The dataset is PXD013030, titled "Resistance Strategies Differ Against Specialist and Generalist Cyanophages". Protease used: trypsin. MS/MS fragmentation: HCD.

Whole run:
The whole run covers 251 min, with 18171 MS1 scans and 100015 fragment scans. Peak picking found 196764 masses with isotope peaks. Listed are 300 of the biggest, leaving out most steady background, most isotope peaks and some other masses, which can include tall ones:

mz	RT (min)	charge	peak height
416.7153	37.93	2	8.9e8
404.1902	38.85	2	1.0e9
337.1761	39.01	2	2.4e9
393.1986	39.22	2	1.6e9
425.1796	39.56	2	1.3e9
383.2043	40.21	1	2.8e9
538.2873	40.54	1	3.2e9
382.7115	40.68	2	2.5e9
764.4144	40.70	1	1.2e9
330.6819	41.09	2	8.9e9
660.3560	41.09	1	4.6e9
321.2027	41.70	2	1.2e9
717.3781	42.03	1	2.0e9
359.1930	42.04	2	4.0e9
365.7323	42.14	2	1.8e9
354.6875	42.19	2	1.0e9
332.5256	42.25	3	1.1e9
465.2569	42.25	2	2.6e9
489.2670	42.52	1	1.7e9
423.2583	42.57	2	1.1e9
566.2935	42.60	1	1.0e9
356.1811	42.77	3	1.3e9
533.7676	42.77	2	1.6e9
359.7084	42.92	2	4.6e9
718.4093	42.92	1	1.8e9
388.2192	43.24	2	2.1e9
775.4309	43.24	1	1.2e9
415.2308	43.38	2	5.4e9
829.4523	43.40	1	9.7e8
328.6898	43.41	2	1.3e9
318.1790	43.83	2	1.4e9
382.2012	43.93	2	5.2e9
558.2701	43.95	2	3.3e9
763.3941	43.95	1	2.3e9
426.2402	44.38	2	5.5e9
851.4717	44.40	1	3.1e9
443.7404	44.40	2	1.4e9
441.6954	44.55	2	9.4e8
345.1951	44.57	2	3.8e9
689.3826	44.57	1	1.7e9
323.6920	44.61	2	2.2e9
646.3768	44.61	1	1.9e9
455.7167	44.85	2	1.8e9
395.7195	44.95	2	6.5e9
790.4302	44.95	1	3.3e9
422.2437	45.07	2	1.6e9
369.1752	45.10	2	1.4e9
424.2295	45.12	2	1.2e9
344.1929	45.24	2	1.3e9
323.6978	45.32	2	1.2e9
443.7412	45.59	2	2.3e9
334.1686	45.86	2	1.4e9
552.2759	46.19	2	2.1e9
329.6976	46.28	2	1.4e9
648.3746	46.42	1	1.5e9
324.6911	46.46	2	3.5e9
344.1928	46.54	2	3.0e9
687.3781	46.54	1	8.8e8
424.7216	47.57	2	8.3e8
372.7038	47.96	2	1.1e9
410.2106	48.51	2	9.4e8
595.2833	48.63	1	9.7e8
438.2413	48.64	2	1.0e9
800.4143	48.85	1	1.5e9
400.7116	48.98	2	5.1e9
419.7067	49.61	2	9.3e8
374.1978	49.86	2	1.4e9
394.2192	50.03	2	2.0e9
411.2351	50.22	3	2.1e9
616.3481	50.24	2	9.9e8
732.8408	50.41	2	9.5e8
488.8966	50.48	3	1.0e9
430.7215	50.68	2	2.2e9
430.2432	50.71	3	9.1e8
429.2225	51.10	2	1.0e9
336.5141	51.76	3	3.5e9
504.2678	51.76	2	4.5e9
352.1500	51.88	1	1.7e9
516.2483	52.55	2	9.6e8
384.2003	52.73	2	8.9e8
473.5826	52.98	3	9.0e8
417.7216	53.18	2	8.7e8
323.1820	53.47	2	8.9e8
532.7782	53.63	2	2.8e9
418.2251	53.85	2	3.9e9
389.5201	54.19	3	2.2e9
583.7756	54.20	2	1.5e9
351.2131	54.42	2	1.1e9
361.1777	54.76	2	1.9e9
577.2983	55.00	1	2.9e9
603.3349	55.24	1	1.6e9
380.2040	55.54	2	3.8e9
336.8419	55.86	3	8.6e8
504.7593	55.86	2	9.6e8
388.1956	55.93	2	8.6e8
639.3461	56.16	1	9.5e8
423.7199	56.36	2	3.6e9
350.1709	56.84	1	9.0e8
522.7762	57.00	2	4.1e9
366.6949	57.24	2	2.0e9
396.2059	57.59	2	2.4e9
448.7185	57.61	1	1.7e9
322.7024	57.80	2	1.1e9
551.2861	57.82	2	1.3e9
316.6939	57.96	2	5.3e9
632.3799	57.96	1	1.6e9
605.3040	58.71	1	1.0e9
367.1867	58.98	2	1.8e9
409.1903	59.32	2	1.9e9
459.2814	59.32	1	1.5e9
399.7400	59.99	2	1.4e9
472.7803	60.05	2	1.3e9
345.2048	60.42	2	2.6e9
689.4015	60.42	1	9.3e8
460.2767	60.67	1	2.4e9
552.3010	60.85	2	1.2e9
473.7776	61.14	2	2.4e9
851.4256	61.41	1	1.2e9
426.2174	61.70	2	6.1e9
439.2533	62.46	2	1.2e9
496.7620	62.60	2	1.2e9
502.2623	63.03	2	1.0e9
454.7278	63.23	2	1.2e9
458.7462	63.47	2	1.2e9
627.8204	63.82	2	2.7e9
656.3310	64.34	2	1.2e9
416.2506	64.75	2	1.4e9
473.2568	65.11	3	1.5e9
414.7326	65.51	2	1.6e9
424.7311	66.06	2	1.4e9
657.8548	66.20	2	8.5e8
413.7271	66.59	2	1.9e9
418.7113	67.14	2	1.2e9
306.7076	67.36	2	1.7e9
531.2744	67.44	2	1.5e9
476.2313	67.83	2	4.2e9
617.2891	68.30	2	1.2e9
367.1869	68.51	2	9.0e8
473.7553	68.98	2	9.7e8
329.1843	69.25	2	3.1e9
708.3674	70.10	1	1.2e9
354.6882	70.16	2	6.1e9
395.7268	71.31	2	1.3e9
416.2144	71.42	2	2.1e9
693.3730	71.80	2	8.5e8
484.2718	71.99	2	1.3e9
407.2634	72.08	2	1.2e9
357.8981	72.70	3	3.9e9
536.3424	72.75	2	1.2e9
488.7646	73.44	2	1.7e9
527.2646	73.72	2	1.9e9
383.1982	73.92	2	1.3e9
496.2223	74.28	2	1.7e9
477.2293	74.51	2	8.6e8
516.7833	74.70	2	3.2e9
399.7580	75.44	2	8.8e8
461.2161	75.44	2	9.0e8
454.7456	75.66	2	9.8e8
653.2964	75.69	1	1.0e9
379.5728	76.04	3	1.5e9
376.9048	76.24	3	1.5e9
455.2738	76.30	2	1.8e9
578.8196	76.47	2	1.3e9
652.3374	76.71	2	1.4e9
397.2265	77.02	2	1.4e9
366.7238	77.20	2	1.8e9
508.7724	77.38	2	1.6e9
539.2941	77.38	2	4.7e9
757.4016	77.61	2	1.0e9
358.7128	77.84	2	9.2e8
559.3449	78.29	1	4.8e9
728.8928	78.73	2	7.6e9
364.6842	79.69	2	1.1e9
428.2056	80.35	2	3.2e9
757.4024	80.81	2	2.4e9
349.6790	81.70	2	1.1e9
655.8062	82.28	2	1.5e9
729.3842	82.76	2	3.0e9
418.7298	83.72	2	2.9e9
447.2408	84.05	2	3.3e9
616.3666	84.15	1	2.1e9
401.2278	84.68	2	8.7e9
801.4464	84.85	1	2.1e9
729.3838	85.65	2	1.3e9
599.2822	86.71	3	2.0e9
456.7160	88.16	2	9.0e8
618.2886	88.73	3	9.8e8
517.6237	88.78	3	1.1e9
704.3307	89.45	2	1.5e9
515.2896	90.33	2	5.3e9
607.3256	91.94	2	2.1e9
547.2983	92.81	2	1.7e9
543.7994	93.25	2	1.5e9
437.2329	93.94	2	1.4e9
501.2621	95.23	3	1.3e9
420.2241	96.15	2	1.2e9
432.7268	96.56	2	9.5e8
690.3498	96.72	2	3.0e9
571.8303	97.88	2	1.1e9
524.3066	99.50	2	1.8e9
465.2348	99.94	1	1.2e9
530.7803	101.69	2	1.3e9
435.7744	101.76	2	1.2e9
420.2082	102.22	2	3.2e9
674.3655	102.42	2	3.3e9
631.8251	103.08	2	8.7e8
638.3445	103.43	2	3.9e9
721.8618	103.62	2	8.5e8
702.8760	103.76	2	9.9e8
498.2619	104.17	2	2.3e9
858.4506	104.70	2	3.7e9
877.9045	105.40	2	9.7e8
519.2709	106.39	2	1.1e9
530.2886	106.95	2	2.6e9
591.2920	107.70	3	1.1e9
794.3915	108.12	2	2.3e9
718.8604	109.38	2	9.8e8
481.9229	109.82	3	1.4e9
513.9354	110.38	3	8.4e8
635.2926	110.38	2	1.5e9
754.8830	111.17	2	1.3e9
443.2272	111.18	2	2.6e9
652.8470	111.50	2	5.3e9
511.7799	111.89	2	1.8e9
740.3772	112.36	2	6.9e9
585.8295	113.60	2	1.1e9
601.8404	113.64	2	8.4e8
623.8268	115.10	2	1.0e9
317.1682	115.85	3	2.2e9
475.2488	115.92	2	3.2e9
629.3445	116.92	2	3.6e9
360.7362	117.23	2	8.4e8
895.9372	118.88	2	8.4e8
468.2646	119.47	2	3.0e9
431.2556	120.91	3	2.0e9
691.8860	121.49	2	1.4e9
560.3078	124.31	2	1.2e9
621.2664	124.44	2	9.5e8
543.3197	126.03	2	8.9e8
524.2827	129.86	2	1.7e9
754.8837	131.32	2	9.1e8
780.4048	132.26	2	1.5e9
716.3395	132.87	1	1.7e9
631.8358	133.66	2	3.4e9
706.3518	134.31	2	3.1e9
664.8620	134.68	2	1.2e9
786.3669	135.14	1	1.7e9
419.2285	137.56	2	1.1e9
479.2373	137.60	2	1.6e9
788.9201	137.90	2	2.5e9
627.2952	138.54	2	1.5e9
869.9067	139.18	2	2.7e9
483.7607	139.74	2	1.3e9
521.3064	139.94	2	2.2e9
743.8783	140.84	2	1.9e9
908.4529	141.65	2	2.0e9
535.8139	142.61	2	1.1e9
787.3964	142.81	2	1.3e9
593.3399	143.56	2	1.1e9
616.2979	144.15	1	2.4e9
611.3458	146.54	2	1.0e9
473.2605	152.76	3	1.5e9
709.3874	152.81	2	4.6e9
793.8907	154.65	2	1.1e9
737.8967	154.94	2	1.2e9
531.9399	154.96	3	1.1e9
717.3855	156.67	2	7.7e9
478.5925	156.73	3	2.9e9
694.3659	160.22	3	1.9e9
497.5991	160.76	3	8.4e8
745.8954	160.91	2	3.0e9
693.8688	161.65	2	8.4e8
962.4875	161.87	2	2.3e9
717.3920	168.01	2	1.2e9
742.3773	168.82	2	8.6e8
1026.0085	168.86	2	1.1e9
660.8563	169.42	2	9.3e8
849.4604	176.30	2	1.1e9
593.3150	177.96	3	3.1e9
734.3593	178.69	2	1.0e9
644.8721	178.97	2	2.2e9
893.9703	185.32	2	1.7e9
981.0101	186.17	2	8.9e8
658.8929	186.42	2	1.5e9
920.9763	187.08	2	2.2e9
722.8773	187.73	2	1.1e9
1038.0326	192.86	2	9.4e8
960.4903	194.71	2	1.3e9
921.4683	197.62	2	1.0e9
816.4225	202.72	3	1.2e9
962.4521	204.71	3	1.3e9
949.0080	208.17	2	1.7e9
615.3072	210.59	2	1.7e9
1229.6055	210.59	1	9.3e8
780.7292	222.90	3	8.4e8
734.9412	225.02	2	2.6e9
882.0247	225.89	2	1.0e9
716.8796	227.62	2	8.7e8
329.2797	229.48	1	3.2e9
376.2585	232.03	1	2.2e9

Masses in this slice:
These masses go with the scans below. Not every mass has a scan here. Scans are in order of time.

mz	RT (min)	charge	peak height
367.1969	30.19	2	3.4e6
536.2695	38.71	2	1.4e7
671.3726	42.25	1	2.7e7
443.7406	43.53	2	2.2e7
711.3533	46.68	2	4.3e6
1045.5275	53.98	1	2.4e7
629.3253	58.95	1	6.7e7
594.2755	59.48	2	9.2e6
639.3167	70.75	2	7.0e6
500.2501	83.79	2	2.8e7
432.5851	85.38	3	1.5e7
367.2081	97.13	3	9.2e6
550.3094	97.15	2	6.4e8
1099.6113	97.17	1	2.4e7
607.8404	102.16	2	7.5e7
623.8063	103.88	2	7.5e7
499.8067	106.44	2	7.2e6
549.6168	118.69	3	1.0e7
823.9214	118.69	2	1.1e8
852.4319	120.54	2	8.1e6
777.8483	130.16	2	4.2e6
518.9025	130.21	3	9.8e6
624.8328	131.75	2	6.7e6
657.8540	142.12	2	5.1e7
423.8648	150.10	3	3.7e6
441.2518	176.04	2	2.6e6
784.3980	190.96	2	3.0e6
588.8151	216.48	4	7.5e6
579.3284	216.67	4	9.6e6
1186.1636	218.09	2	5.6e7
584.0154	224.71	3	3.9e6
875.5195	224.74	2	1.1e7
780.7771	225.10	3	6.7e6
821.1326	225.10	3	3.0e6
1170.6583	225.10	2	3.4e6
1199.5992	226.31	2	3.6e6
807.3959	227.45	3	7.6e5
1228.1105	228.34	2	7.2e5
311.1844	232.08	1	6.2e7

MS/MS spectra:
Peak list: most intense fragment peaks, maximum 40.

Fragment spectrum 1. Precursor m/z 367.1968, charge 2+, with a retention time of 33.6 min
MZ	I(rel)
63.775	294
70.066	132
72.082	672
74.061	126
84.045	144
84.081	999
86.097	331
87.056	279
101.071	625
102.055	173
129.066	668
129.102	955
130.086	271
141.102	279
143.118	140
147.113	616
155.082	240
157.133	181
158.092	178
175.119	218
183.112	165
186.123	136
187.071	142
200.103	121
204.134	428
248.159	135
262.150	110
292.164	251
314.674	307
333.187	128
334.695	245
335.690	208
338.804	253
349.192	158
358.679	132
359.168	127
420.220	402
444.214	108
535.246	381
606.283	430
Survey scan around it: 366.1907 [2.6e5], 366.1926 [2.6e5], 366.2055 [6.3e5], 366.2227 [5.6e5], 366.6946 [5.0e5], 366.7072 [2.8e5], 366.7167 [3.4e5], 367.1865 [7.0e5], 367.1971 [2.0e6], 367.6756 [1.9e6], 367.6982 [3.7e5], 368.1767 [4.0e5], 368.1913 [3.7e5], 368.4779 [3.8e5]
Assignment: none found

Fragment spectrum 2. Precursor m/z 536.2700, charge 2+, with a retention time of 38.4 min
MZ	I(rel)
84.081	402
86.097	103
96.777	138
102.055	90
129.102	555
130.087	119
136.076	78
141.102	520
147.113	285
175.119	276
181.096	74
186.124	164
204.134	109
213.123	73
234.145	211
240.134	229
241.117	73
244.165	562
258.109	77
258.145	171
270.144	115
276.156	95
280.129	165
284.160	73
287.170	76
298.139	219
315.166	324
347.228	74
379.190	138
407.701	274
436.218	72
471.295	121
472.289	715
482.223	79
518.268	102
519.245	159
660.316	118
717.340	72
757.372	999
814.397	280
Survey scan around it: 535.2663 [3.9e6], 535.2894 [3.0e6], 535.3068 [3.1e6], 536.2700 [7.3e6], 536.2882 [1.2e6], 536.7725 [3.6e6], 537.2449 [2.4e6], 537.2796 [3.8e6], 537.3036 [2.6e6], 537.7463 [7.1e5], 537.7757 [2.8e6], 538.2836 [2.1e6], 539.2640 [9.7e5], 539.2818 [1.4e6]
Assignment: K[Carbamidomethyl]EPPASEEK
Confidence: 40%
Runners-up: [Carbamidomethyl]-KEPPASEEK [25%]; KE[Carbamidomethyl]PPASEEK [10%]
Positional isomers that this scan does not fully resolve.
Marked peaks, taking the likeliest candidate: 147.113 is y1, 276.156 is y2, 660.316 is y6, 757.372 is y7, 379.190 is y7²⁺, 315.166 is b2, 129.102 is y1-H2O, 130.087 is y1-NH3, 258.145 is y2-H2O, 298.139 is b2-NH3, 287.170 is a2, 482.223 is internal-PPASE, 84.081 is K-NH3 immonium, 102.055 is E immonium

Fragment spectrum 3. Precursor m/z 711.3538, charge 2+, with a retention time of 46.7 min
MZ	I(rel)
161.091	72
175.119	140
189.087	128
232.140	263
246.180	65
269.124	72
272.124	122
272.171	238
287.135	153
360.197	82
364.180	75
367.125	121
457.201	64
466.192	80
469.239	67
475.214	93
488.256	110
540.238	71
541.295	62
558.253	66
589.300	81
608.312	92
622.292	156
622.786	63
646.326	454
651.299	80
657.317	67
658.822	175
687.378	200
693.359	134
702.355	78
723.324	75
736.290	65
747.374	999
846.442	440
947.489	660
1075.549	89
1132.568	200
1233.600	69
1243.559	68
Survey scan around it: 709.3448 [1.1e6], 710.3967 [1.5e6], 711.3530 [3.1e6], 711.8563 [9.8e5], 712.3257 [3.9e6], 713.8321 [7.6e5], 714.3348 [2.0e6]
Assignment: TSTGQTVTGTQANR
Confidence: 99%
Marked peaks: 175.119 is y1, 360.197 is y3, 488.256 is y4, 589.300 is y5, 646.326 is y6, 747.374 is y7, 846.442 is y8, 947.489 is y9, 1075.549 is y10, 1132.568 is y11, 189.087 is b2, 475.214 is b5, 608.312 is y12-H2O²⁺, 272.124 is b3-H2O, 457.201 is b5-H2O, 558.253 is b6-H2O, 657.317 is b7-H2O, 161.091 is a2, 269.124 is internal-TGQ-H2O, 287.135 is internal-TGQ

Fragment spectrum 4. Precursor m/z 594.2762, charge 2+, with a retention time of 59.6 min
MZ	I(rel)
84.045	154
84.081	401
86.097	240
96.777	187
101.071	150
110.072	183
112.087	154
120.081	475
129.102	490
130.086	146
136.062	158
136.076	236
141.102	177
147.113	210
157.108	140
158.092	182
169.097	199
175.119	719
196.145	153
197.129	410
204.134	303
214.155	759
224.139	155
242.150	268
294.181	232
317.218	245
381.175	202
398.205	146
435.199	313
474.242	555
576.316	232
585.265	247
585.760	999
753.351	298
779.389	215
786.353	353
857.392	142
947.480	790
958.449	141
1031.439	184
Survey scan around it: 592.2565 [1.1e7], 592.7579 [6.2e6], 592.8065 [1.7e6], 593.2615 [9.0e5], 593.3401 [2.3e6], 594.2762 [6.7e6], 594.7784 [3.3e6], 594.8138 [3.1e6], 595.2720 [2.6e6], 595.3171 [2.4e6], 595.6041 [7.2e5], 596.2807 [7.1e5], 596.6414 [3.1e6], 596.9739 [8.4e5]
Assignment: RYDEQFSSR
Confidence: 90%
Marked peaks: 175.119 is y1, 753.351 is y6, 1031.439 is y8, 435.199 is b3, 157.108 is y1-H2O, 158.092 is y1-NH3, 585.265 is precursor-H2O²⁺, 585.760 is precursor-NH3²⁺, 84.045 is E-H2O immonium, 101.071 is Q immonium, 112.087 is R-NH3 immonium, 120.081 is F immonium, 136.076 is Y immonium

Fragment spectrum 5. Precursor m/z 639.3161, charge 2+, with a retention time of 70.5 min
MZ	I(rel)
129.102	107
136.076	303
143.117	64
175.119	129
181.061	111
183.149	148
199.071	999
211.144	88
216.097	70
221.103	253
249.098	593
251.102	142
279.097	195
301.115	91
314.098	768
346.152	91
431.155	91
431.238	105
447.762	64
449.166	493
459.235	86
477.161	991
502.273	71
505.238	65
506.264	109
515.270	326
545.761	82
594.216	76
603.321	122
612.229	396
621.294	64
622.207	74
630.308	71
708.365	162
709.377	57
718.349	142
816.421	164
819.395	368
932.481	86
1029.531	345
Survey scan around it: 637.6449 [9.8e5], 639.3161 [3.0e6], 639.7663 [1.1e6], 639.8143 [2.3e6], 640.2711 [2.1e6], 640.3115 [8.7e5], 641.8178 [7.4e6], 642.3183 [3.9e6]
Assignment: [Gln->pyro-Glu]-QHPLTDTAANAR
Confidence: 99%
Marked peaks: 175.119 is y1, 431.238 is y4, 502.273 is y5, 603.321 is y6, 718.349 is y7, 819.395 is y8, 932.481 is y9, 1029.531 is y10, 515.270 is y10²⁺, 249.098 is b2, 346.152 is b3, 459.235 is b4, 506.264 is y10-H2O²⁺, 221.103 is a2, 630.308 is precursor-H2O²⁺

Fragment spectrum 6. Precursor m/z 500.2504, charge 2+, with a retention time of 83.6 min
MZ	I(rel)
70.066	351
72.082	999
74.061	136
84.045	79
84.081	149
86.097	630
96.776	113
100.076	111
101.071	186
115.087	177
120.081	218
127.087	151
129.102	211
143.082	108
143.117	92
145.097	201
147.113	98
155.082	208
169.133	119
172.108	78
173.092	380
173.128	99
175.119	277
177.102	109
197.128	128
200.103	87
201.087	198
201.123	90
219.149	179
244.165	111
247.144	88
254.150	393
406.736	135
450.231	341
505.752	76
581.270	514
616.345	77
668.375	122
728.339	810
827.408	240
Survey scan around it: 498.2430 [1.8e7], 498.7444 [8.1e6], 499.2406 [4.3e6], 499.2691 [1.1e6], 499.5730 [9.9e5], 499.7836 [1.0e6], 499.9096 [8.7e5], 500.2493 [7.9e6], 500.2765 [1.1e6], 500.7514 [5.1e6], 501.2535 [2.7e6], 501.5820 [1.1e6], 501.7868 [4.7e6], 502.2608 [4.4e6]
Assignment: ATVFMSTSR
Confidence: 99%
Marked peaks: 175.119 is y1, 450.231 is y4, 581.270 is y5, 728.339 is y6, 827.408 is y7, 173.092 is b2, 155.082 is b2-H2O, 254.150 is b3-H2O, 145.097 is a2, 244.165 is a3, 173.128 is internal-TV-CO, 201.123 is internal-TV, 219.149 is internal-VF-CO, 247.144 is internal-VF, 72.082 is V immonium, 74.061 is T immonium, 120.081 is F immonium

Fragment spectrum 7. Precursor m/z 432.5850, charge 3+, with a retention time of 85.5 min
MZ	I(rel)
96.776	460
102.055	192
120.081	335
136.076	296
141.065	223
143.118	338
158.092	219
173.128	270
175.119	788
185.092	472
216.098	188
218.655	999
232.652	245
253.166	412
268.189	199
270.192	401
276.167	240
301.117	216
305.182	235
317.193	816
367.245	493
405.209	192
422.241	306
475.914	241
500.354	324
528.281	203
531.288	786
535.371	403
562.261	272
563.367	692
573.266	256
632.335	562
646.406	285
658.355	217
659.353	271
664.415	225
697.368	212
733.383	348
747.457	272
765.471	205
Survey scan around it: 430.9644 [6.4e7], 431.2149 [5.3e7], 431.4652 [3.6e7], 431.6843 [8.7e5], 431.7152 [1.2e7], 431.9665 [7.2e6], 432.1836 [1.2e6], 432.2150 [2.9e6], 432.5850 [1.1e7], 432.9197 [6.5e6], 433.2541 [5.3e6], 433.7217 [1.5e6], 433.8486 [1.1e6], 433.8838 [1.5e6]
Assignment: LRPPVTTVDAAR
Confidence: 99%
Marked peaks: 175.119 is y1, 317.193 is y3, 531.288 is y5, 632.335 is y6, 733.383 is y7, 270.192 is b2, 367.245 is b3, 232.652 is b4²⁺, 563.367 is b5, 664.415 is b6, 158.092 is y1-NH3, 253.166 is b2-NH3, 646.406 is b6-H2O, 747.457 is b7-H2O, 535.371 is a5

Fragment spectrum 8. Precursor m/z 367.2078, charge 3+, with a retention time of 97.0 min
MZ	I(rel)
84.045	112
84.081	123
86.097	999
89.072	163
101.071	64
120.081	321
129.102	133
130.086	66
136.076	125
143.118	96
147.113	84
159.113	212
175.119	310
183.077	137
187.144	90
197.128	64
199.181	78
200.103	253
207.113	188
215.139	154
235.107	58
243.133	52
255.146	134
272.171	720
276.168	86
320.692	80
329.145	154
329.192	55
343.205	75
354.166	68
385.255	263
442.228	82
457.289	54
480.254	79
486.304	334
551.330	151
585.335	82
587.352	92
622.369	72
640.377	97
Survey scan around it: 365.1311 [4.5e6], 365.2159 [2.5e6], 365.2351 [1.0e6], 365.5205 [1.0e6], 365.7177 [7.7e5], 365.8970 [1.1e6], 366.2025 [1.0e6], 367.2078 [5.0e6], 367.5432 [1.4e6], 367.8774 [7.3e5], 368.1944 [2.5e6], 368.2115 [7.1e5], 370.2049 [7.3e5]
Assignment: AQELATTLPR
Confidence: 99%
Marked peaks: 175.119 is y1, 272.171 is y2, 385.255 is y3, 486.304 is y4, 587.352 is y5, 200.103 is b2, 329.145 is b3, 442.228 is b4, 255.146 is y2-NH3, 640.377 is y6-H2O, 320.692 is y6-H2O²⁺, 183.077 is b2-NH3, 187.144 is internal-TL-CO, 197.128 is internal-TL-H2O, 215.139 is internal-TL, 243.133 is internal-EL, 84.045 is E-H2O immonium, 86.097 is L/I immonium, 101.071 is Q immonium

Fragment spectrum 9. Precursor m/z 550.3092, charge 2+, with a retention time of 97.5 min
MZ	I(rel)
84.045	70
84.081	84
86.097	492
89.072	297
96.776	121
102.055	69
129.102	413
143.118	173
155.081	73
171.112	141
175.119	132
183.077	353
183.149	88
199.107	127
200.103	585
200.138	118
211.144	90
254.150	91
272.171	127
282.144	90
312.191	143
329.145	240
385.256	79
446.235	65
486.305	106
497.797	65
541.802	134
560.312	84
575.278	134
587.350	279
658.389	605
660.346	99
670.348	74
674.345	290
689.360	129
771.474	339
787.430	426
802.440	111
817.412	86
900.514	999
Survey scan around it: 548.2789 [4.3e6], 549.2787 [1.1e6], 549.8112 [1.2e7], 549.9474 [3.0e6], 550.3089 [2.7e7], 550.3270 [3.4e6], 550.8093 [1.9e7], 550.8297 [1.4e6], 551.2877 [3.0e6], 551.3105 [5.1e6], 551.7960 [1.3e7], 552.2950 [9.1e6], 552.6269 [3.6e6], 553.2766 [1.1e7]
Same neutral mass as scan 8, at another charge. Shared peaks include scan 8's b2, b3, y1, y2, y3, y4 and y5.
Assignment: AQELATTLPR
Confidence: 99%
Marked peaks: 175.119 is y1, 272.171 is y2, 385.256 is y3, 486.305 is y4, 587.350 is y5, 658.389 is y6, 771.474 is y7, 900.514 is y8, 200.103 is b2, 329.145 is b3, 183.077 is b2-NH3, 183.149 is internal-LP-CO, 211.144 is internal-LP, 312.191 is internal-TLP, 84.045 is E-H2O immonium, 86.097 is L/I immonium, 102.055 is E immonium

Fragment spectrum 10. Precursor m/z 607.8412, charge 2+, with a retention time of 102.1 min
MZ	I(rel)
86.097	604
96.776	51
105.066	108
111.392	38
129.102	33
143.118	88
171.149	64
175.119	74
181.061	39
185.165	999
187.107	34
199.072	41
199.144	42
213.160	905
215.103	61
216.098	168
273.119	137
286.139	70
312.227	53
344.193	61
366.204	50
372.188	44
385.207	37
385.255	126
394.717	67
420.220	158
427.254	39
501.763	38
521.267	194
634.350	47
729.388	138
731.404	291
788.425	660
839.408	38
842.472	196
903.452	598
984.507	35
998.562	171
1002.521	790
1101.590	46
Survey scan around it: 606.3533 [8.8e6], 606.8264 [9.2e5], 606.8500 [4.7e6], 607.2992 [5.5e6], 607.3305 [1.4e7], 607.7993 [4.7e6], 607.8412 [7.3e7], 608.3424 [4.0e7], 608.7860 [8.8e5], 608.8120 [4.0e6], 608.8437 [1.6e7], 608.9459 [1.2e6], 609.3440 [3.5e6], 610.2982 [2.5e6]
Assignment: IVVDGPITGSTR
Confidence: 99%
Marked peaks: 175.119 is y1, 420.220 is y4, 521.267 is y5, 634.350 is y6, 731.404 is y7, 366.204 is y7²⁺, 788.425 is y8, 394.717 is y8²⁺, 903.452 is y9, 1002.521 is y10, 501.763 is y10²⁺, 1101.590 is y11, 213.160 is b2, 312.227 is b3, 427.254 is b4, 984.507 is y10-H2O, 185.165 is a2, 171.149 is internal-VV-CO, 187.107 is internal-VD-CO, 199.144 is internal-VV, 215.103 is internal-VD, 86.097 is L/I immonium
Looks chimeric with: SQGVLTQDPIR (2+, m/z 607.33): 216.098 is b2, 273.119 is b3, 372.188 is b4, 385.255 is y3, 729.388 is y6, 842.472 is y7, 998.562 is y9

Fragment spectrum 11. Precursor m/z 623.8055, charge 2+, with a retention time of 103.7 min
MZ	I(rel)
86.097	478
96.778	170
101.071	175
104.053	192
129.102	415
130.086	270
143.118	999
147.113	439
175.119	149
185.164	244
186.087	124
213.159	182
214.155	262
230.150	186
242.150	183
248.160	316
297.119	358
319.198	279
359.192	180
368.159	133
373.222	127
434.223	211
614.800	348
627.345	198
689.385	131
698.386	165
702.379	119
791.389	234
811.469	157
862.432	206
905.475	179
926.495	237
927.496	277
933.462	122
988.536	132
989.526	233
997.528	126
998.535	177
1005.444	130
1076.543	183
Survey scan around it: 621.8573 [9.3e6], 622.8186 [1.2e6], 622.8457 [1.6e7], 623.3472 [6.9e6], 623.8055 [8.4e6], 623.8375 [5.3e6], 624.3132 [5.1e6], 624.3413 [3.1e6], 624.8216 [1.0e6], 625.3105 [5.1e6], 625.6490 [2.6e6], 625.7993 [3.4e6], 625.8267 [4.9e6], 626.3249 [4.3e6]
Assignment: QGQAATEDWIK
Confidence: 99%
Marked peaks: 147.113 is y1, 791.389 is y6, 862.432 is y7, 933.462 is y8, 186.087 is b2, 129.102 is y1-H2O, 130.086 is y1-NH3, 297.119 is b3-NH3, 368.159 is b4-NH3, 101.071 is a1, 614.800 is precursor-H2O²⁺, 86.097 is L/I immonium

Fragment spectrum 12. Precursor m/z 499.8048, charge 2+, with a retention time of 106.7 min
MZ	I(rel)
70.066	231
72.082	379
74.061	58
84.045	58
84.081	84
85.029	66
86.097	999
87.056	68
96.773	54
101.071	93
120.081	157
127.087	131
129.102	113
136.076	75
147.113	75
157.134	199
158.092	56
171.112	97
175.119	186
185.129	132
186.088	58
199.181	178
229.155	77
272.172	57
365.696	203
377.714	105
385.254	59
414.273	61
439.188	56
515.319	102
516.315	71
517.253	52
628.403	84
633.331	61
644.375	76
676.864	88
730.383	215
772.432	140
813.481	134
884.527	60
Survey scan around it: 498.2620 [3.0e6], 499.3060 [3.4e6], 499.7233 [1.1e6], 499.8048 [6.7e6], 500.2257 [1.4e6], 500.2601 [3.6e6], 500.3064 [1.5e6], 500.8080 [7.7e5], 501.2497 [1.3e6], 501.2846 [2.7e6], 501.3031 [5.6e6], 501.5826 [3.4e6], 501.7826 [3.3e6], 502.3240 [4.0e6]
Assignment: LIQQLVER
Confidence: 80%
Marked peaks: 175.119 is y1, 516.315 is y4, 644.375 is y5, 772.432 is y6, 158.092 is y1-NH3, 377.714 is y6-H2O²⁺, 199.181 is a2, 72.082 is V immonium, 84.045 is E-H2O immonium, 86.097 is L/I immonium, 101.071 is Q immonium

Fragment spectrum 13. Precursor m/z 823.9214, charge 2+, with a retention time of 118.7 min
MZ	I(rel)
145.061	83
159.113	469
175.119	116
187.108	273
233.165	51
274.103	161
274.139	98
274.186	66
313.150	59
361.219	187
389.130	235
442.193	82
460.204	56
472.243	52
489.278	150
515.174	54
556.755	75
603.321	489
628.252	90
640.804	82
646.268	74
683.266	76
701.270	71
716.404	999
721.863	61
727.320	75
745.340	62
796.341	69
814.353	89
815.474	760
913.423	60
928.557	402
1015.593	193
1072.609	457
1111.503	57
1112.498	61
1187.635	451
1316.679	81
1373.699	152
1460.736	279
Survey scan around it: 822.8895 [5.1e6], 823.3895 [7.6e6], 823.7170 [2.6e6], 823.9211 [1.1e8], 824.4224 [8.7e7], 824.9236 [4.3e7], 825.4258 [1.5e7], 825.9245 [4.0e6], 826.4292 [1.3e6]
Assignment: SVSGEDGSLVLNQSVR
Confidence: 99%
Marked peaks: 175.119 is y1, 274.186 is y2, 361.219 is y3, 489.278 is y4, 603.321 is y5, 716.404 is y6, 815.474 is y7, 928.557 is y8, 1015.593 is y9, 1072.609 is y10, 1187.635 is y11, 1316.679 is y12, 1373.699 is y13, 1460.736 is y14, 187.108 is b2, 274.139 is b3, 460.204 is b5, 721.863 is y14-H2O²⁺, 313.150 is b4-H2O, 442.193 is b5-H2O, 701.270 is b8-H2O, 814.353 is b9-H2O, 913.423 is b10-H2O, 159.113 is a2, 145.061 is internal-SG, 274.103 is internal-SGE, 389.130 is internal-SGED

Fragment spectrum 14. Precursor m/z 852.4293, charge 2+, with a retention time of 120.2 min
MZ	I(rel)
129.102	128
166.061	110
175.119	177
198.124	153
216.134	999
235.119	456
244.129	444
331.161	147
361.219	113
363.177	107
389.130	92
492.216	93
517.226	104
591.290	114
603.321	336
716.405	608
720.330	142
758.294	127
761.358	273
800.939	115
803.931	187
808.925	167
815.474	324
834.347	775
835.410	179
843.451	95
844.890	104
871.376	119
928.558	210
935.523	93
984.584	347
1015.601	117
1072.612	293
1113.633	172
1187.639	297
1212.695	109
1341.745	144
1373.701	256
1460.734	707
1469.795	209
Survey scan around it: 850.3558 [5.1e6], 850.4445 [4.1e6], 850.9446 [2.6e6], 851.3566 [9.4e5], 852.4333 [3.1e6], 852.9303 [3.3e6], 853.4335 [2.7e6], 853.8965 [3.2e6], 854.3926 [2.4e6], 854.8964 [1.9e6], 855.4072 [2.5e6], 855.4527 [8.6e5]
Relative to scan 13, the neutral mass is about 57.02 Da heavier. The peaks in common include that scan's y5, y6, y7, y8, y10, y11, y13 and y14. Moved by the same mass: that scan's b2 to 244.129, b3 to 331.161, b5 to 517.226.
Assignment: [Carbamidomethyl]-SVSGEDGSLVLNQSVR
Confidence: 60%
Marked peaks: 175.119 is y1, 361.219 is y3, 603.321 is y5, 716.405 is y6, 815.474 is y7, 928.558 is y8, 1072.612 is y10, 1187.639 is y11, 1373.701 is y13, 1460.734 is y14, 244.129 is b2, 331.161 is b3, 517.226 is b5, 758.294 is b8-H2O, 871.376 is b9-H2O, 216.134 is a2, 389.130 is internal-SGED

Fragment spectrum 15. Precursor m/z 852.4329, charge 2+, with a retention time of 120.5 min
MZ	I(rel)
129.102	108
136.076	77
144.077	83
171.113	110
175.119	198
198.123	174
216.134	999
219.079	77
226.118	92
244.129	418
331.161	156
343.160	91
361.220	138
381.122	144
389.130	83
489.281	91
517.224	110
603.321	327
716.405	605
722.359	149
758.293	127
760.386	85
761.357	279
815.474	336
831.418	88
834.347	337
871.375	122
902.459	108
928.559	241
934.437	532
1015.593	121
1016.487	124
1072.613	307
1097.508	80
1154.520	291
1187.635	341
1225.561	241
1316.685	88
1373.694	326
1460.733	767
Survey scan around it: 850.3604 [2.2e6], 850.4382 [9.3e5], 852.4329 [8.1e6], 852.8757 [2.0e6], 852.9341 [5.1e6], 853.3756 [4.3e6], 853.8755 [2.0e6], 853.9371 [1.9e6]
Against scan 13, this peptide measures about 57.02 Da heavier. The peaks in common include that scan's y7, y8, y9, y10, y11, y12, y13 and y14. Shifted by that mass: that scan's b2 to 244.129, b3 to 331.161, b5 to 517.224.
Assignment: [Carbamidomethyl]-SVSGEDGSLVLNQSVR
Confidence: 65%
Marked peaks: 175.119 is y1, 361.220 is y3, 489.281 is y4, 603.321 is y5, 716.405 is y6, 815.474 is y7, 928.559 is y8, 1015.593 is y9, 1072.613 is y10, 1187.635 is y11, 1316.685 is y12, 1373.694 is y13, 1460.733 is y14, 244.129 is b2, 331.161 is b3, 517.224 is b5, 722.359 is y14-NH3²⁺, 226.118 is b2-H2O, 758.293 is b8-H2O, 871.375 is b9-H2O, 216.134 is a2, 389.130 is internal-SGED

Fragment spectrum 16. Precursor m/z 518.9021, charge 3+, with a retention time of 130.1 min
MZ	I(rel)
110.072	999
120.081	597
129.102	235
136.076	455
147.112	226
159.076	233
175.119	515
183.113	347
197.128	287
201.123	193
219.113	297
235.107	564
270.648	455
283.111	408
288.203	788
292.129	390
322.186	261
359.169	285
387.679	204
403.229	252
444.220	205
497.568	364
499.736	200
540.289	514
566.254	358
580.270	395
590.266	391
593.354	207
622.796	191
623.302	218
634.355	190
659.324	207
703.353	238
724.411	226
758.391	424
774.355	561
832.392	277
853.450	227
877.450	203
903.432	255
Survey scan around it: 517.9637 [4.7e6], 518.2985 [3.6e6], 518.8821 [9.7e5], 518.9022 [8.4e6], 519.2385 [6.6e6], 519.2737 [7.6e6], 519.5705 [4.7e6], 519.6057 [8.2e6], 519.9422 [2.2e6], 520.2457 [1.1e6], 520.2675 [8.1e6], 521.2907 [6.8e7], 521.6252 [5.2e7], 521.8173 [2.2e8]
Assignment: M[Oxidation]YLDEIGHEEFR
Confidence: 99%
Marked peaks: 175.119 is y1, 322.186 is y2, 580.270 is y4, 359.169 is y5²⁺, 774.355 is y6, 387.679 is y6²⁺, 444.220 is y7²⁺, 566.254 is y9²⁺, 622.796 is y10²⁺, 499.736 is y8-H2O²⁺, 283.111 is a2, 497.568 is precursor-CH4SO³⁺, 110.072 is H immonium, 120.081 is F immonium, 136.076 is Y immonium, 623.302 is y10²⁺ isotope

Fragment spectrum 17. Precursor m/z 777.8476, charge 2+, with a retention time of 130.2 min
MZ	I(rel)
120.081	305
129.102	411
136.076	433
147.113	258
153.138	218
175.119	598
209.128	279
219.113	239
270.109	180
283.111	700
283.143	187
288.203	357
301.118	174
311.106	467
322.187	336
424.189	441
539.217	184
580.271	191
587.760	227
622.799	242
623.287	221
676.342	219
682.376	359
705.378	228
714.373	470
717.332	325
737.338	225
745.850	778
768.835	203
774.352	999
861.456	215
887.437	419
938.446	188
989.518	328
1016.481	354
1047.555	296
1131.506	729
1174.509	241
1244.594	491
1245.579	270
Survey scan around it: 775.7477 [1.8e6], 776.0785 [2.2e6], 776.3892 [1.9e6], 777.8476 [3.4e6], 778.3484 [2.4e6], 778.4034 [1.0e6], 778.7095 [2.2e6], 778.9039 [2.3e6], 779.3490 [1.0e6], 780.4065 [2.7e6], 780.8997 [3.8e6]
Same neutral mass as scan 16, in a different charge state and at about the same time. The peaks in common include scan 16's y1, y2, y4, y6 and y10²⁺.
Assignment: M[Oxidation]YLDEIGHEEFR
Confidence: 99%
Marked peaks: 175.119 is y1, 322.187 is y2, 580.271 is y4, 717.332 is y5, 774.352 is y6, 887.437 is y7, 1016.481 is y8, 1131.506 is y9, 1244.594 is y10, 622.799 is y10²⁺, 311.106 is b2, 424.189 is b3, 539.217 is b4, 283.111 is a2, 745.850 is precursor-CH4SO²⁺, 120.081 is F immonium, 136.076 is Y immonium

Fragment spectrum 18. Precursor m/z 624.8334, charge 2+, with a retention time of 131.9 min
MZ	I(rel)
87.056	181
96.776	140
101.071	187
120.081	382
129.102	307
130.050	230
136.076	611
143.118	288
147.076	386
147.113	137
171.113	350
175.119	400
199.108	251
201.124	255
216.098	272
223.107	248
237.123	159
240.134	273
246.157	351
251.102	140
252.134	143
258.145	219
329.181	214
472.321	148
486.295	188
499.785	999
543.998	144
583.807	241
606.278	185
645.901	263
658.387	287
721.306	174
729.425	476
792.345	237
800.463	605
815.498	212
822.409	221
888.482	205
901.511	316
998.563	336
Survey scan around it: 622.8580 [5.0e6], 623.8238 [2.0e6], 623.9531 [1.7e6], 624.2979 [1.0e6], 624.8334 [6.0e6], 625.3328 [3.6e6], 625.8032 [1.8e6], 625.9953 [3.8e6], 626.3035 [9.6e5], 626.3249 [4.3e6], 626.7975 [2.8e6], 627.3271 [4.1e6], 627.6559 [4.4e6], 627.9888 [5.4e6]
Assignment: YSPTAAADLALR
Confidence: 99%
Marked peaks: 175.119 is y1, 472.321 is y4, 658.387 is y6, 729.425 is y7, 800.463 is y8, 901.511 is y9, 998.563 is y10, 499.785 is y10²⁺, 251.102 is b2, 223.107 is a2, 171.113 is internal-PT-CO, 199.108 is internal-PT, 136.076 is Y immonium

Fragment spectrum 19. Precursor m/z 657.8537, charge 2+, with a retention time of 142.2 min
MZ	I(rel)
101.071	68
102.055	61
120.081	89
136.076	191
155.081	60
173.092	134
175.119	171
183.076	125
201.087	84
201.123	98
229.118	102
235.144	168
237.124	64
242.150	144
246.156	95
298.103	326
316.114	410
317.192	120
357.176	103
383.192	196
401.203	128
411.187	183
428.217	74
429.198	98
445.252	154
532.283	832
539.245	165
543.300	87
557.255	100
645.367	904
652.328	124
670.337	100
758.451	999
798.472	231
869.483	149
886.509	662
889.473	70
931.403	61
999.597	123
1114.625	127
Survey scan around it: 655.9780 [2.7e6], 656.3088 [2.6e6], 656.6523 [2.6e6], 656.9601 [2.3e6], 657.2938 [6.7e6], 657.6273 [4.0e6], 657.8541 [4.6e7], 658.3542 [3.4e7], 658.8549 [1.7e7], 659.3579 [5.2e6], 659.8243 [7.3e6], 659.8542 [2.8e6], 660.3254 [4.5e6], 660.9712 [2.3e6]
Assignment: EADLQLLSQAAR
Confidence: 99%
Marked peaks: 175.119 is y1, 246.156 is y2, 317.192 is y3, 445.252 is y4, 532.283 is y5, 645.367 is y6, 758.451 is y7, 886.509 is y8, 999.597 is y9, 1114.625 is y10, 201.087 is b2, 316.114 is b3, 429.198 is b4, 557.255 is b5, 670.337 is b6, 869.483 is y8-NH3, 183.076 is b2-H2O, 298.103 is b3-H2O, 411.187 is b4-H2O, 539.245 is b5-H2O, 652.328 is b6-H2O, 102.055 is a1, 173.092 is a2, 401.203 is a4, 201.123 is internal-LS, 229.118 is internal-DL, 242.150 is internal-LQ, 357.176 is internal-DLQ, 428.217 is internal-ADLQ, 101.071 is Q immonium

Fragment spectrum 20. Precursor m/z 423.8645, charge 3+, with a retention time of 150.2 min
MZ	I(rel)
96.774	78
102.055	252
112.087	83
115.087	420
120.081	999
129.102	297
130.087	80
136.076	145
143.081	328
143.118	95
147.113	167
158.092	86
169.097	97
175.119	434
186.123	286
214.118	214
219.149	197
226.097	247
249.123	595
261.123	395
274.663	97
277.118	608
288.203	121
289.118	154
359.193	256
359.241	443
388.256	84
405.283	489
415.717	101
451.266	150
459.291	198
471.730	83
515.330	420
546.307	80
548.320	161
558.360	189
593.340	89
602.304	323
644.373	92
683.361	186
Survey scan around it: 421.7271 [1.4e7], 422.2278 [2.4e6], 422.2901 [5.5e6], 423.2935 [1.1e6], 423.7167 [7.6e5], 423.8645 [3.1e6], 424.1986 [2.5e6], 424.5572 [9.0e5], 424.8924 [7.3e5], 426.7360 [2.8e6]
Assignment: no peptide assigned

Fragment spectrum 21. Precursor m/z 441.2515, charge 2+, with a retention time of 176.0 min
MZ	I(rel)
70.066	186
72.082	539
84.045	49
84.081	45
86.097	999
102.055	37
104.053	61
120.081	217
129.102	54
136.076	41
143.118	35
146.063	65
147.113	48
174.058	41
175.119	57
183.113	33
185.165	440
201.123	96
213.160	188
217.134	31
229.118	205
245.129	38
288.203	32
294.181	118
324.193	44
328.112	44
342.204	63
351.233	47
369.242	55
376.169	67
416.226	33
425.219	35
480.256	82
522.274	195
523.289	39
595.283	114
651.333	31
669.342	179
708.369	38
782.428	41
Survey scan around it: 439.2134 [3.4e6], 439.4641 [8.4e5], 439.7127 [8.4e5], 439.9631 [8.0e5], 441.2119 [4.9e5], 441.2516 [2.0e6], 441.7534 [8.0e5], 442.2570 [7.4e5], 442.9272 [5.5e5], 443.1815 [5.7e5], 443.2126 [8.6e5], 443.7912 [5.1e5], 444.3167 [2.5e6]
Assignment: VLFPMFK
Confidence: 99%
Marked peaks: 147.113 is y1, 294.181 is y2, 425.219 is y3, 522.274 is y4, 669.342 is y5, 782.428 is y6, 213.160 is b2, 129.102 is y1-H2O, 185.165 is a2, 217.134 is internal-FP-CO, 245.129 is internal-FP, 376.169 is internal-FPM, 70.066 is P immonium, 72.082 is V immonium, 84.081 is K-NH3 immonium, 86.097 is L/I immonium, 104.053 is M immonium, 120.081 is F immonium

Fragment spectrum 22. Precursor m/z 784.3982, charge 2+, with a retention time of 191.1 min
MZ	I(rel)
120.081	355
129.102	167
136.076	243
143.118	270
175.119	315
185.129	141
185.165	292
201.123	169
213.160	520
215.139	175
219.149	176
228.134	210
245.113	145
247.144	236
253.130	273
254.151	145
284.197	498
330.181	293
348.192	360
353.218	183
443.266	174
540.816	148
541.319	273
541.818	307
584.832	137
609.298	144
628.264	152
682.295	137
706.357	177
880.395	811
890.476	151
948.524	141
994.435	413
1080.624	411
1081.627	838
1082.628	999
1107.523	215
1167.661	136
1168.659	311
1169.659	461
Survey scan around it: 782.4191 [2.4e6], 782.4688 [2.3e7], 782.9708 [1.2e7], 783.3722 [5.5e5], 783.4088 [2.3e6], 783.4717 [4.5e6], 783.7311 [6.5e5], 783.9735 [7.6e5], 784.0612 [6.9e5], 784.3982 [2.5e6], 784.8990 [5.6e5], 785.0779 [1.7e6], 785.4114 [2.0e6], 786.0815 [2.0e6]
Assignment: VFTLLNPTWDQPH
Confidence: 99%
Marked peaks: 253.130 is y2, 682.295 is y5, 880.395 is y7, 994.435 is y8, 1107.523 is y9, 247.144 is b2, 348.192 is b3, 330.181 is b3-H2O, 443.266 is b4-H2O, 219.149 is a2, 120.081 is F immonium

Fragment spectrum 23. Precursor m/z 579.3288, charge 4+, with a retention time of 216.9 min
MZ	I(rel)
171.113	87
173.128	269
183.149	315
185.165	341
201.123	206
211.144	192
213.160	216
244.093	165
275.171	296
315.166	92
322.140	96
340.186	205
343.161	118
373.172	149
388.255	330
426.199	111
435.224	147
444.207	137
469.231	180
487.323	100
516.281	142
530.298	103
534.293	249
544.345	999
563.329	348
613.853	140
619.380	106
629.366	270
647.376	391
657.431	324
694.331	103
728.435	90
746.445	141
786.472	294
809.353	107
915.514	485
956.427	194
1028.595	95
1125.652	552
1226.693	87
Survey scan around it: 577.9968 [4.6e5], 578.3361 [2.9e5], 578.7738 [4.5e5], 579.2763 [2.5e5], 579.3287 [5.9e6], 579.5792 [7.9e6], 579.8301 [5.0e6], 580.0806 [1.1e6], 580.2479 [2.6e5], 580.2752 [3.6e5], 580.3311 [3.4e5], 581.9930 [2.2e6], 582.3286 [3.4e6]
Assignment: LVTYGIVAGDVTPIEEIGVIGAK
Confidence: 99%
Marked peaks: 275.171 is y3, 388.255 is y4, 487.323 is y5, 544.345 is y6, 657.431 is y7, 786.472 is y8, 915.514 is y9, 1028.595 is y10, 1125.652 is y11, 563.329 is y11²⁺, 1226.693 is y12, 613.853 is y12²⁺, 213.160 is b2, 534.293 is b5, 647.376 is b6, 746.445 is b7, 201.123 is y2-NH3, 516.281 is b5-H2O, 629.366 is b6-H2O, 728.435 is b7-H2O, 185.165 is a2, 619.380 is a6, 171.113 is internal-GI, 183.149 is internal-PI-CO, 211.144 is internal-PI, 244.093 is internal-AGD, 322.140 is internal-TYG, 340.186 is internal-PIE, 343.161 is internal-VAGD, 373.172 is internal-GDVT, 435.224 is internal-TYGI, 469.231 is internal-PIEE

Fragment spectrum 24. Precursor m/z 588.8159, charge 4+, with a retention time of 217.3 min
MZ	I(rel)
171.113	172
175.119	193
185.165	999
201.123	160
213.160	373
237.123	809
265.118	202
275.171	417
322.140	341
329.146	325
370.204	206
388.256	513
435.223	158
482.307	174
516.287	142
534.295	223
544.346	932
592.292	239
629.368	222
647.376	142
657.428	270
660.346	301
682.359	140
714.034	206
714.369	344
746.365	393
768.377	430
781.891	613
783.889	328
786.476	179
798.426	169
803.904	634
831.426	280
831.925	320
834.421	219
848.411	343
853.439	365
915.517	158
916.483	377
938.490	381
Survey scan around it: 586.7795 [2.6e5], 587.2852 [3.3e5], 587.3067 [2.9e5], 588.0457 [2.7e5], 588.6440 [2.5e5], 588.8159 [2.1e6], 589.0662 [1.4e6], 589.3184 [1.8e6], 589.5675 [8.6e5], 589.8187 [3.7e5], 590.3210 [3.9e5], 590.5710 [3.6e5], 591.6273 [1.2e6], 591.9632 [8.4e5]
Against scan 23, this peptide measures about 37.95 Da heavier. Shared peaks include that scan's b2, b5, b6, y3, y4, y6, y7 and y8.
Assignment: LVTYGIVAGDVTPIEEIGVIGAK plus a calcium ion in place of two protons (+37.947 Da), site not determined
Confidence: 90%
Marked peaks: 275.171 is y3, 388.256 is y4, 544.346 is y6, 657.428 is y7, 786.476 is y8, 682.359 is y13²⁺, 803.904 is y16²⁺, 853.439 is y17²⁺, 938.490 is y19²⁺, 213.160 is b2, 534.295 is b5, 647.376 is b6, 201.123 is y2-NH3, 516.287 is b5-H2O, 629.368 is b6-H2O, 185.165 is a2, 171.113 is internal-GI, 237.123 is internal-TY-CO, 265.118 is internal-TY, 322.140 is internal-TYG, 435.223 is internal-TYGI

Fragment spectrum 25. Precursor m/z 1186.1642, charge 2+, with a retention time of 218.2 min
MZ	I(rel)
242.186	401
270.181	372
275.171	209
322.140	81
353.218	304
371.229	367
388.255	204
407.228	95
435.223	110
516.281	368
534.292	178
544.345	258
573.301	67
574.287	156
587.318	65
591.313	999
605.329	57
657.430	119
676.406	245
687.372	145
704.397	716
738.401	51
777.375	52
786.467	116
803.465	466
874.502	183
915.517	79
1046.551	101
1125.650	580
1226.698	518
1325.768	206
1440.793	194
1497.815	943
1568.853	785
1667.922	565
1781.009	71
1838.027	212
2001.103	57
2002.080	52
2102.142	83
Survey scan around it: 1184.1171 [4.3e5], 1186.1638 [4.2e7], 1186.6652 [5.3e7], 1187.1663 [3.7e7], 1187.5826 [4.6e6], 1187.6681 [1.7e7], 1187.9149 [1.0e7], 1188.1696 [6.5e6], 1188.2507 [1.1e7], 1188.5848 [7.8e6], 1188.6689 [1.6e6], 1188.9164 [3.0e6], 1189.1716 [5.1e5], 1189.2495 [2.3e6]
Relative to scan 23, this peptide measures about 57.03 Da heavier. Recurring here: scan 23's y3, y4, y6, y7, y8, y9, y11 and y12. Moved by the same mass: scan 23's b2 to 270.181, b5 to 591.313, b6 to 704.397, b7 to 803.465.
Assignment: [Carbamidomethyl]-LVTYGIVAGDVTPIEEIGVIGAK
Confidence: 75%
Marked peaks: 275.171 is y3, 388.255 is y4, 544.345 is y6, 657.430 is y7, 786.467 is y8, 915.517 is y9, 1125.650 is y11, 1226.698 is y12, 1325.768 is y13, 1440.793 is y14, 1497.815 is y15, 1568.853 is y16, 1667.922 is y17, 1781.009 is y18, 1838.027 is y19, 2001.103 is y20, 2102.142 is y21, 270.181 is b2, 371.229 is b3, 534.292 is b4, 591.313 is b5, 704.397 is b6, 803.465 is b7, 874.502 is b8, 1046.551 is b10, 353.218 is b3-H2O, 516.281 is b4-H2O, 573.301 is b5-H2O, 242.186 is a2, 676.406 is a6, 322.140 is internal-TYG, 435.223 is internal-TYGI

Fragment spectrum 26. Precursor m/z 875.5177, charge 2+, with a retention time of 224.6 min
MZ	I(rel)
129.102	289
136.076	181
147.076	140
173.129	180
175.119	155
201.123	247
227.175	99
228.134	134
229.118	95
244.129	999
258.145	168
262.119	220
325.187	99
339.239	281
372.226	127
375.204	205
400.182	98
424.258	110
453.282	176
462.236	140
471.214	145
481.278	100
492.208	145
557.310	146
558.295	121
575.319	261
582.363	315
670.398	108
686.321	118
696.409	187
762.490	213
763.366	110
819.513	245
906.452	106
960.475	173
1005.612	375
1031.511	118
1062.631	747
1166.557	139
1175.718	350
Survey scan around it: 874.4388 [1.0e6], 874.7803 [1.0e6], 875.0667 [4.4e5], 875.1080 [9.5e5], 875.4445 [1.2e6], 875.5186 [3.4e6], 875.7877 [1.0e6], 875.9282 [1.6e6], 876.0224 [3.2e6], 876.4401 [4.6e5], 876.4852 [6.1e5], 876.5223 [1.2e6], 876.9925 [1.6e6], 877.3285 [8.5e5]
Assignment: TVFNLLGPLVNPLKPQ
Confidence: 99%
Marked peaks: 147.076 is y1, 244.129 is y2, 372.226 is y3, 582.363 is y5, 696.409 is y6, 1005.612 is y9, 1062.631 is y10, 1175.718 is y11, 201.123 is b2, 462.236 is b4, 575.319 is b5, 557.310 is b5-H2O, 558.295 is b5-NH3, 670.398 is b6-H2O, 173.129 is a2, 227.175 is internal-LL, 228.134 is internal-NL, 262.119 is internal-FN, 325.187 is internal-NPL, 339.239 is internal-PLK, 375.204 is internal-FNL, 424.258 is internal-PLVN, 453.282 is internal-NPLK

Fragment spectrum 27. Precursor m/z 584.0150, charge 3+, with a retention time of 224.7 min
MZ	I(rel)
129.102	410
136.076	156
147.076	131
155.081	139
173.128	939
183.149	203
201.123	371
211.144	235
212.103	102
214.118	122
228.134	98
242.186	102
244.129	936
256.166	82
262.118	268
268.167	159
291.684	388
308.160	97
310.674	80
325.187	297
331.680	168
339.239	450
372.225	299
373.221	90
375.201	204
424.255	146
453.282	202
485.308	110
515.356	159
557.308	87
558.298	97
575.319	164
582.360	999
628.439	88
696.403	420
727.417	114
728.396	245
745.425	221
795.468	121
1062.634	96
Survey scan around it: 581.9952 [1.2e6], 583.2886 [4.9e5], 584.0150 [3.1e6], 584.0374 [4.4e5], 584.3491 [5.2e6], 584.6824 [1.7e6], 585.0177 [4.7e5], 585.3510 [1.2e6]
Same neutral mass as scan 26, in a different charge state and at about the same time. The peaks in common include scan 26's b2, b5, y1, y2, y3, y5, y6 and y10.
Assignment: TVFNLLGPLVNPLKPQ
Confidence: 99%
Marked peaks: 147.076 is y1, 244.129 is y2, 372.225 is y3, 485.308 is y4, 582.360 is y5, 291.684 is y5²⁺, 696.403 is y6, 795.468 is y7, 1062.634 is y10, 201.123 is b2, 575.319 is b5, 745.425 is b7, 557.308 is b5-H2O, 727.417 is b7-H2O, 728.396 is b7-NH3, 173.128 is a2, 155.081 is internal-GP, 183.149 is internal-PL-CO, 211.144 is internal-PL, 212.103 is internal-NP, 214.118 is internal-VN, 228.134 is internal-NL, 242.186 is internal-LK, 262.118 is internal-FN, 268.167 is internal-LGP, 325.187 is internal-NPL, 339.239 is internal-PLK, 375.201 is internal-FNL, 424.255 is internal-PLVN, 453.282 is internal-NPLK

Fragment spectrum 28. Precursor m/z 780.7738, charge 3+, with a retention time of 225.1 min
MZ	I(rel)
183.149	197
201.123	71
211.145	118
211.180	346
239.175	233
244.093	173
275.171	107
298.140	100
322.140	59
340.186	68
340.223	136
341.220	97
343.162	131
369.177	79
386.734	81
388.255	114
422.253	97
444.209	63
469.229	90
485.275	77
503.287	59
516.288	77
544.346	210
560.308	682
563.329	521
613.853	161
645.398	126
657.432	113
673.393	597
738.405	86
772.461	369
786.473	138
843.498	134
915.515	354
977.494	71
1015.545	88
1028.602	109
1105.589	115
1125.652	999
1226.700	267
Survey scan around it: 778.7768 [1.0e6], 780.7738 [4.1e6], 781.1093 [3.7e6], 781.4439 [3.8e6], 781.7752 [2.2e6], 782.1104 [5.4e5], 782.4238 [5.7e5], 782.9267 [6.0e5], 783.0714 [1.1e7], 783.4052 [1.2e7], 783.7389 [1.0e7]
Compared with scan 23, this peptide measures about 26.01 Da heavier. Shared peaks include that scan's y7, y8, y9, y10, y11, y11²⁺, y12 and y12²⁺. Moved by the same mass: scan 23's b2 to 239.175, b5 to 560.308, b6 to 673.393, b7 to 772.461.
Assignment: [Delta:H(2)C(2)]-LVTYGIVAGDVTPIEEIGVIGAK
Confidence: 90%
Marked peaks: 275.171 is y3, 388.255 is y4, 544.346 is y6, 657.432 is y7, 786.473 is y8, 915.515 is y9, 1028.602 is y10, 1125.652 is y11, 563.329 is y11²⁺, 1226.700 is y12, 613.853 is y12²⁺, 239.175 is b2, 340.223 is b3, 503.287 is b4, 560.308 is b5, 673.393 is b6, 772.461 is b7, 843.498 is b8, 1015.545 is b10, 201.123 is y2-NH3, 485.275 is b4-H2O, 211.180 is a2, 645.398 is a6, 183.149 is internal-PI-CO, 211.145 is internal-PI, 244.093 is internal-AGD, 322.140 is internal-TYG, 340.186 is internal-PIE, 341.220 is internal-GIVA, 343.162 is internal-VAGD, 469.229 is internal-PIEE

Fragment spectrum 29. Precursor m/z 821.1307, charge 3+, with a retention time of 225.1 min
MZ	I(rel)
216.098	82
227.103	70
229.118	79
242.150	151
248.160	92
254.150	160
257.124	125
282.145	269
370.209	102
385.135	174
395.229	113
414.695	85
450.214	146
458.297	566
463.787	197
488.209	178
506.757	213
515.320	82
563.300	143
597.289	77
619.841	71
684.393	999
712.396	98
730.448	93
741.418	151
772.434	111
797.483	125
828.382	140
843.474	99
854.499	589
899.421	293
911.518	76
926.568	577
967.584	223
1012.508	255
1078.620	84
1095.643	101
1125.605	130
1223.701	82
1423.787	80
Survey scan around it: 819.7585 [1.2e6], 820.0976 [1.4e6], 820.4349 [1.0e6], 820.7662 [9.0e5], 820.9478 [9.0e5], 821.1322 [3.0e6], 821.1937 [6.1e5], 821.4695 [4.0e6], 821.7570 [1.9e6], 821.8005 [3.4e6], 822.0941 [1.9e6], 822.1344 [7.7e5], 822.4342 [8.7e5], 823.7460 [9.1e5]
Assignment: [Carbamidomethyl]-ASANSPTAAALLLQQLGIPEPLTK
Confidence: 50%
Marked peaks: 248.160 is y2, 458.297 is y4, 684.393 is y6, 797.483 is y7, 854.499 is y8, 967.584 is y9, 1095.643 is y10, 1223.701 is y11, 216.098 is b2, 488.209 is b5, 828.382 is b9, 899.421 is b10, 1012.508 is b11, 1078.620 is y10-NH3, 227.103 is internal-PE, 242.150 is internal-LQ, 257.124 is internal-QQ, 370.209 is internal-LQQ

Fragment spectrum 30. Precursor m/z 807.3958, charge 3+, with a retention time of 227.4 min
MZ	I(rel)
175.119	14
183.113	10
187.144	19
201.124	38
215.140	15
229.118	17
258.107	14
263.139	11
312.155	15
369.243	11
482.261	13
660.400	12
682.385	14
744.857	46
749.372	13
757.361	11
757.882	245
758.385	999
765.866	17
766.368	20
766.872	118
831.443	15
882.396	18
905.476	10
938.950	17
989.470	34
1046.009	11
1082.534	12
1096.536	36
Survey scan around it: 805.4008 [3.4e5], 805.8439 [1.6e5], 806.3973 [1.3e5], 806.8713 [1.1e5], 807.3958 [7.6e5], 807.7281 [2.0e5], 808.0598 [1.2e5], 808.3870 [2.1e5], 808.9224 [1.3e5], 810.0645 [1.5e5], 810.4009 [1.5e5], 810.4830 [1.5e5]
Assignment: EVTLTLTNTVEDGDEVTVAYTK with a sodium ion in place of a proton (+21.982 Da) (unlocalised)
Confidence: 40%
Marked peaks: 482.261 is y4, 682.385 is y6, 1082.534 is y10, 882.396 is y16²⁺, 938.950 is y17²⁺, 989.470 is y18²⁺, 1046.009 is y19²⁺, 1096.536 is y20²⁺, 229.118 is b2, 312.155 is b3-H2O, 201.124 is a2

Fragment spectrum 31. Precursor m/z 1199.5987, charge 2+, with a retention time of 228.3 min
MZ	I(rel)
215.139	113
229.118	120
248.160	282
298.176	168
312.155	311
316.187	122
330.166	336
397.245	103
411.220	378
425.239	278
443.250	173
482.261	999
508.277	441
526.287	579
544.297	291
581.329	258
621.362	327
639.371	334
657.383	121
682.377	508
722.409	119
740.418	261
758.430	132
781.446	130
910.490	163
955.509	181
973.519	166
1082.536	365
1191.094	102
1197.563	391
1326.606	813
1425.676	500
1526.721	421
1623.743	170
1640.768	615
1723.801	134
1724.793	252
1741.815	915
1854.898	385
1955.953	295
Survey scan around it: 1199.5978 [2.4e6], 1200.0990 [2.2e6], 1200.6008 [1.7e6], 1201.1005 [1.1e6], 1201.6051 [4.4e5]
Assignment: EVTLTLTNTVEDGDEVTVAYTK
Confidence: 99%
Marked peaks: 248.160 is y2, 411.220 is y3, 482.261 is y4, 581.329 is y5, 682.377 is y6, 781.446 is y7, 910.490 is y8, 1082.536 is y10, 1197.563 is y11, 1326.606 is y12, 1425.676 is y13, 1526.721 is y14, 1640.768 is y15, 1741.815 is y16, 1854.898 is y17, 1955.953 is y18, 229.118 is b2, 330.166 is b3, 443.250 is b4, 544.297 is b5, 657.383 is b6, 758.430 is b7, 973.519 is b9, 1623.743 is y15-NH3, 1723.801 is y16-H2O, 1724.793 is y16-NH3, 312.155 is b3-H2O, 425.239 is b4-H2O, 526.287 is b5-H2O, 639.371 is b6-H2O, 740.418 is b7-H2O, 955.509 is b9-H2O, 1191.094 is precursor-NH3²⁺, 215.139 is internal-TL, 298.176 is internal-TLT-H2O, 316.187 is internal-TLT

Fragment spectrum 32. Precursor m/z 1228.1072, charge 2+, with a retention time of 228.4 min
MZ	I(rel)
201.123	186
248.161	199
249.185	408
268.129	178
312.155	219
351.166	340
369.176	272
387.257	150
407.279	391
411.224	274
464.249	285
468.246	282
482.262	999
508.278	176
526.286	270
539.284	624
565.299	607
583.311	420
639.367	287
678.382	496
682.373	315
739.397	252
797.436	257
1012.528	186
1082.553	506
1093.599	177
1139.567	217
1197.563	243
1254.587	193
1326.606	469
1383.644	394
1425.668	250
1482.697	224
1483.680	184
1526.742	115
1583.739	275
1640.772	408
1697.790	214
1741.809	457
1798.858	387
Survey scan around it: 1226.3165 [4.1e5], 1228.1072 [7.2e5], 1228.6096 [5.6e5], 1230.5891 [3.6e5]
Against scan 31, the neutral mass is about 57.02 Da heavier. Shared peaks include scan 31's y6, y10, y11, y12, y13, y14, y15 and y16.
Assignment: E[Carbamidomethyl]VTLTLTNTVEDGDEVTVAYTK
Confidence: 60%
Runners-up: [Carbamidomethyl]-EVTLTLTNTVEDGDEVTVAYTK [10%]
Positional isomers that this scan does not fully resolve.
Marked peaks, taking the likeliest candidate: 248.161 is y2, 411.224 is y3, 482.262 is y4, 682.373 is y6, 1082.553 is y10, 1197.563 is y11, 1326.606 is y12, 1425.668 is y13, 1526.742 is y14, 1640.772 is y15, 1741.809 is y16, 464.249 is y4-H2O, 268.129 is b2-H2O, 369.176 is b3-H2O, 583.311 is b5-H2O, 797.436 is b7-H2O, 1012.528 is b9-H2O, 201.123 is internal-VT

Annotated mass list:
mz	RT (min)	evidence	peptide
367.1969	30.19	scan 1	unlabelled
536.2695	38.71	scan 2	K[Carbamidomethyl]EPPASEEK (only a guess)
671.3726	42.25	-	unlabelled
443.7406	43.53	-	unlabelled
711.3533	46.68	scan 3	TSTGQTVTGTQANR
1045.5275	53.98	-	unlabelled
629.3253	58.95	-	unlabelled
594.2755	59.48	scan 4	RYDEQFSSR
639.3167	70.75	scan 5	[Gln->pyro-Glu]-QHPLTDTAANAR
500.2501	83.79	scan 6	ATVFMSTSR
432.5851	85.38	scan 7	LRPPVTTVDAAR
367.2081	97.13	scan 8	AQELATTLPR
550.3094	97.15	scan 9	AQELATTLPR
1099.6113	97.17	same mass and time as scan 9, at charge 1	AQELATTLPR
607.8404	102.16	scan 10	IVVDGPITGSTR
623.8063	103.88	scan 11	QGQAATEDWIK
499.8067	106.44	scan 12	LIQQLVER (uncertain)
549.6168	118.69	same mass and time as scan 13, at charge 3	SVSGEDGSLVLNQSVR
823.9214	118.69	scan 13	SVSGEDGSLVLNQSVR
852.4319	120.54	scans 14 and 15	[Carbamidomethyl]-SVSGEDGSLVLNQSVR (uncertain)
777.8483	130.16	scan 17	M[Oxidation]YLDEIGHEEFR
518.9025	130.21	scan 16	M[Oxidation]YLDEIGHEEFR
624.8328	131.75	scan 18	YSPTAAADLALR
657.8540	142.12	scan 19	EADLQLLSQAAR
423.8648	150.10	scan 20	unlabelled
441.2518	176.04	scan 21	VLFPMFK
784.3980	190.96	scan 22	VFTLLNPTWDQPH
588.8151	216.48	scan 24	LVTYGIVAGDVTPIEEIGVIGAK and a calcium ion in place of two protons (+37.947 Da), position not fixed by the fragments
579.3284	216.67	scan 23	LVTYGIVAGDVTPIEEIGVIGAK
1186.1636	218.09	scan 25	[Carbamidomethyl]-LVTYGIVAGDVTPIEEIGVIGAK (uncertain)
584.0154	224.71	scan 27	TVFNLLGPLVNPLKPQ
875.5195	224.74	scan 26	TVFNLLGPLVNPLKPQ
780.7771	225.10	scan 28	[Delta:H(2)C(2)]-LVTYGIVAGDVTPIEEIGVIGAK
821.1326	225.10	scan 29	[Carbamidomethyl]-ASANSPTAAALLLQQLGIPEPLTK (only a guess)
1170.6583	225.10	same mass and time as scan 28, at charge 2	[Delta:H(2)C(2)]-LVTYGIVAGDVTPIEEIGVIGAK
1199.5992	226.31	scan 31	EVTLTLTNTVEDGDEVTVAYTK
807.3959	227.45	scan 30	EVTLTLTNTVEDGDEVTVAYTK + a sodium ion in place of a proton (+21.982 Da) (site open) (only a guess)
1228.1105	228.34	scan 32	E[Carbamidomethyl]VTLTLTNTVEDGDEVTVAYTK (uncertain)
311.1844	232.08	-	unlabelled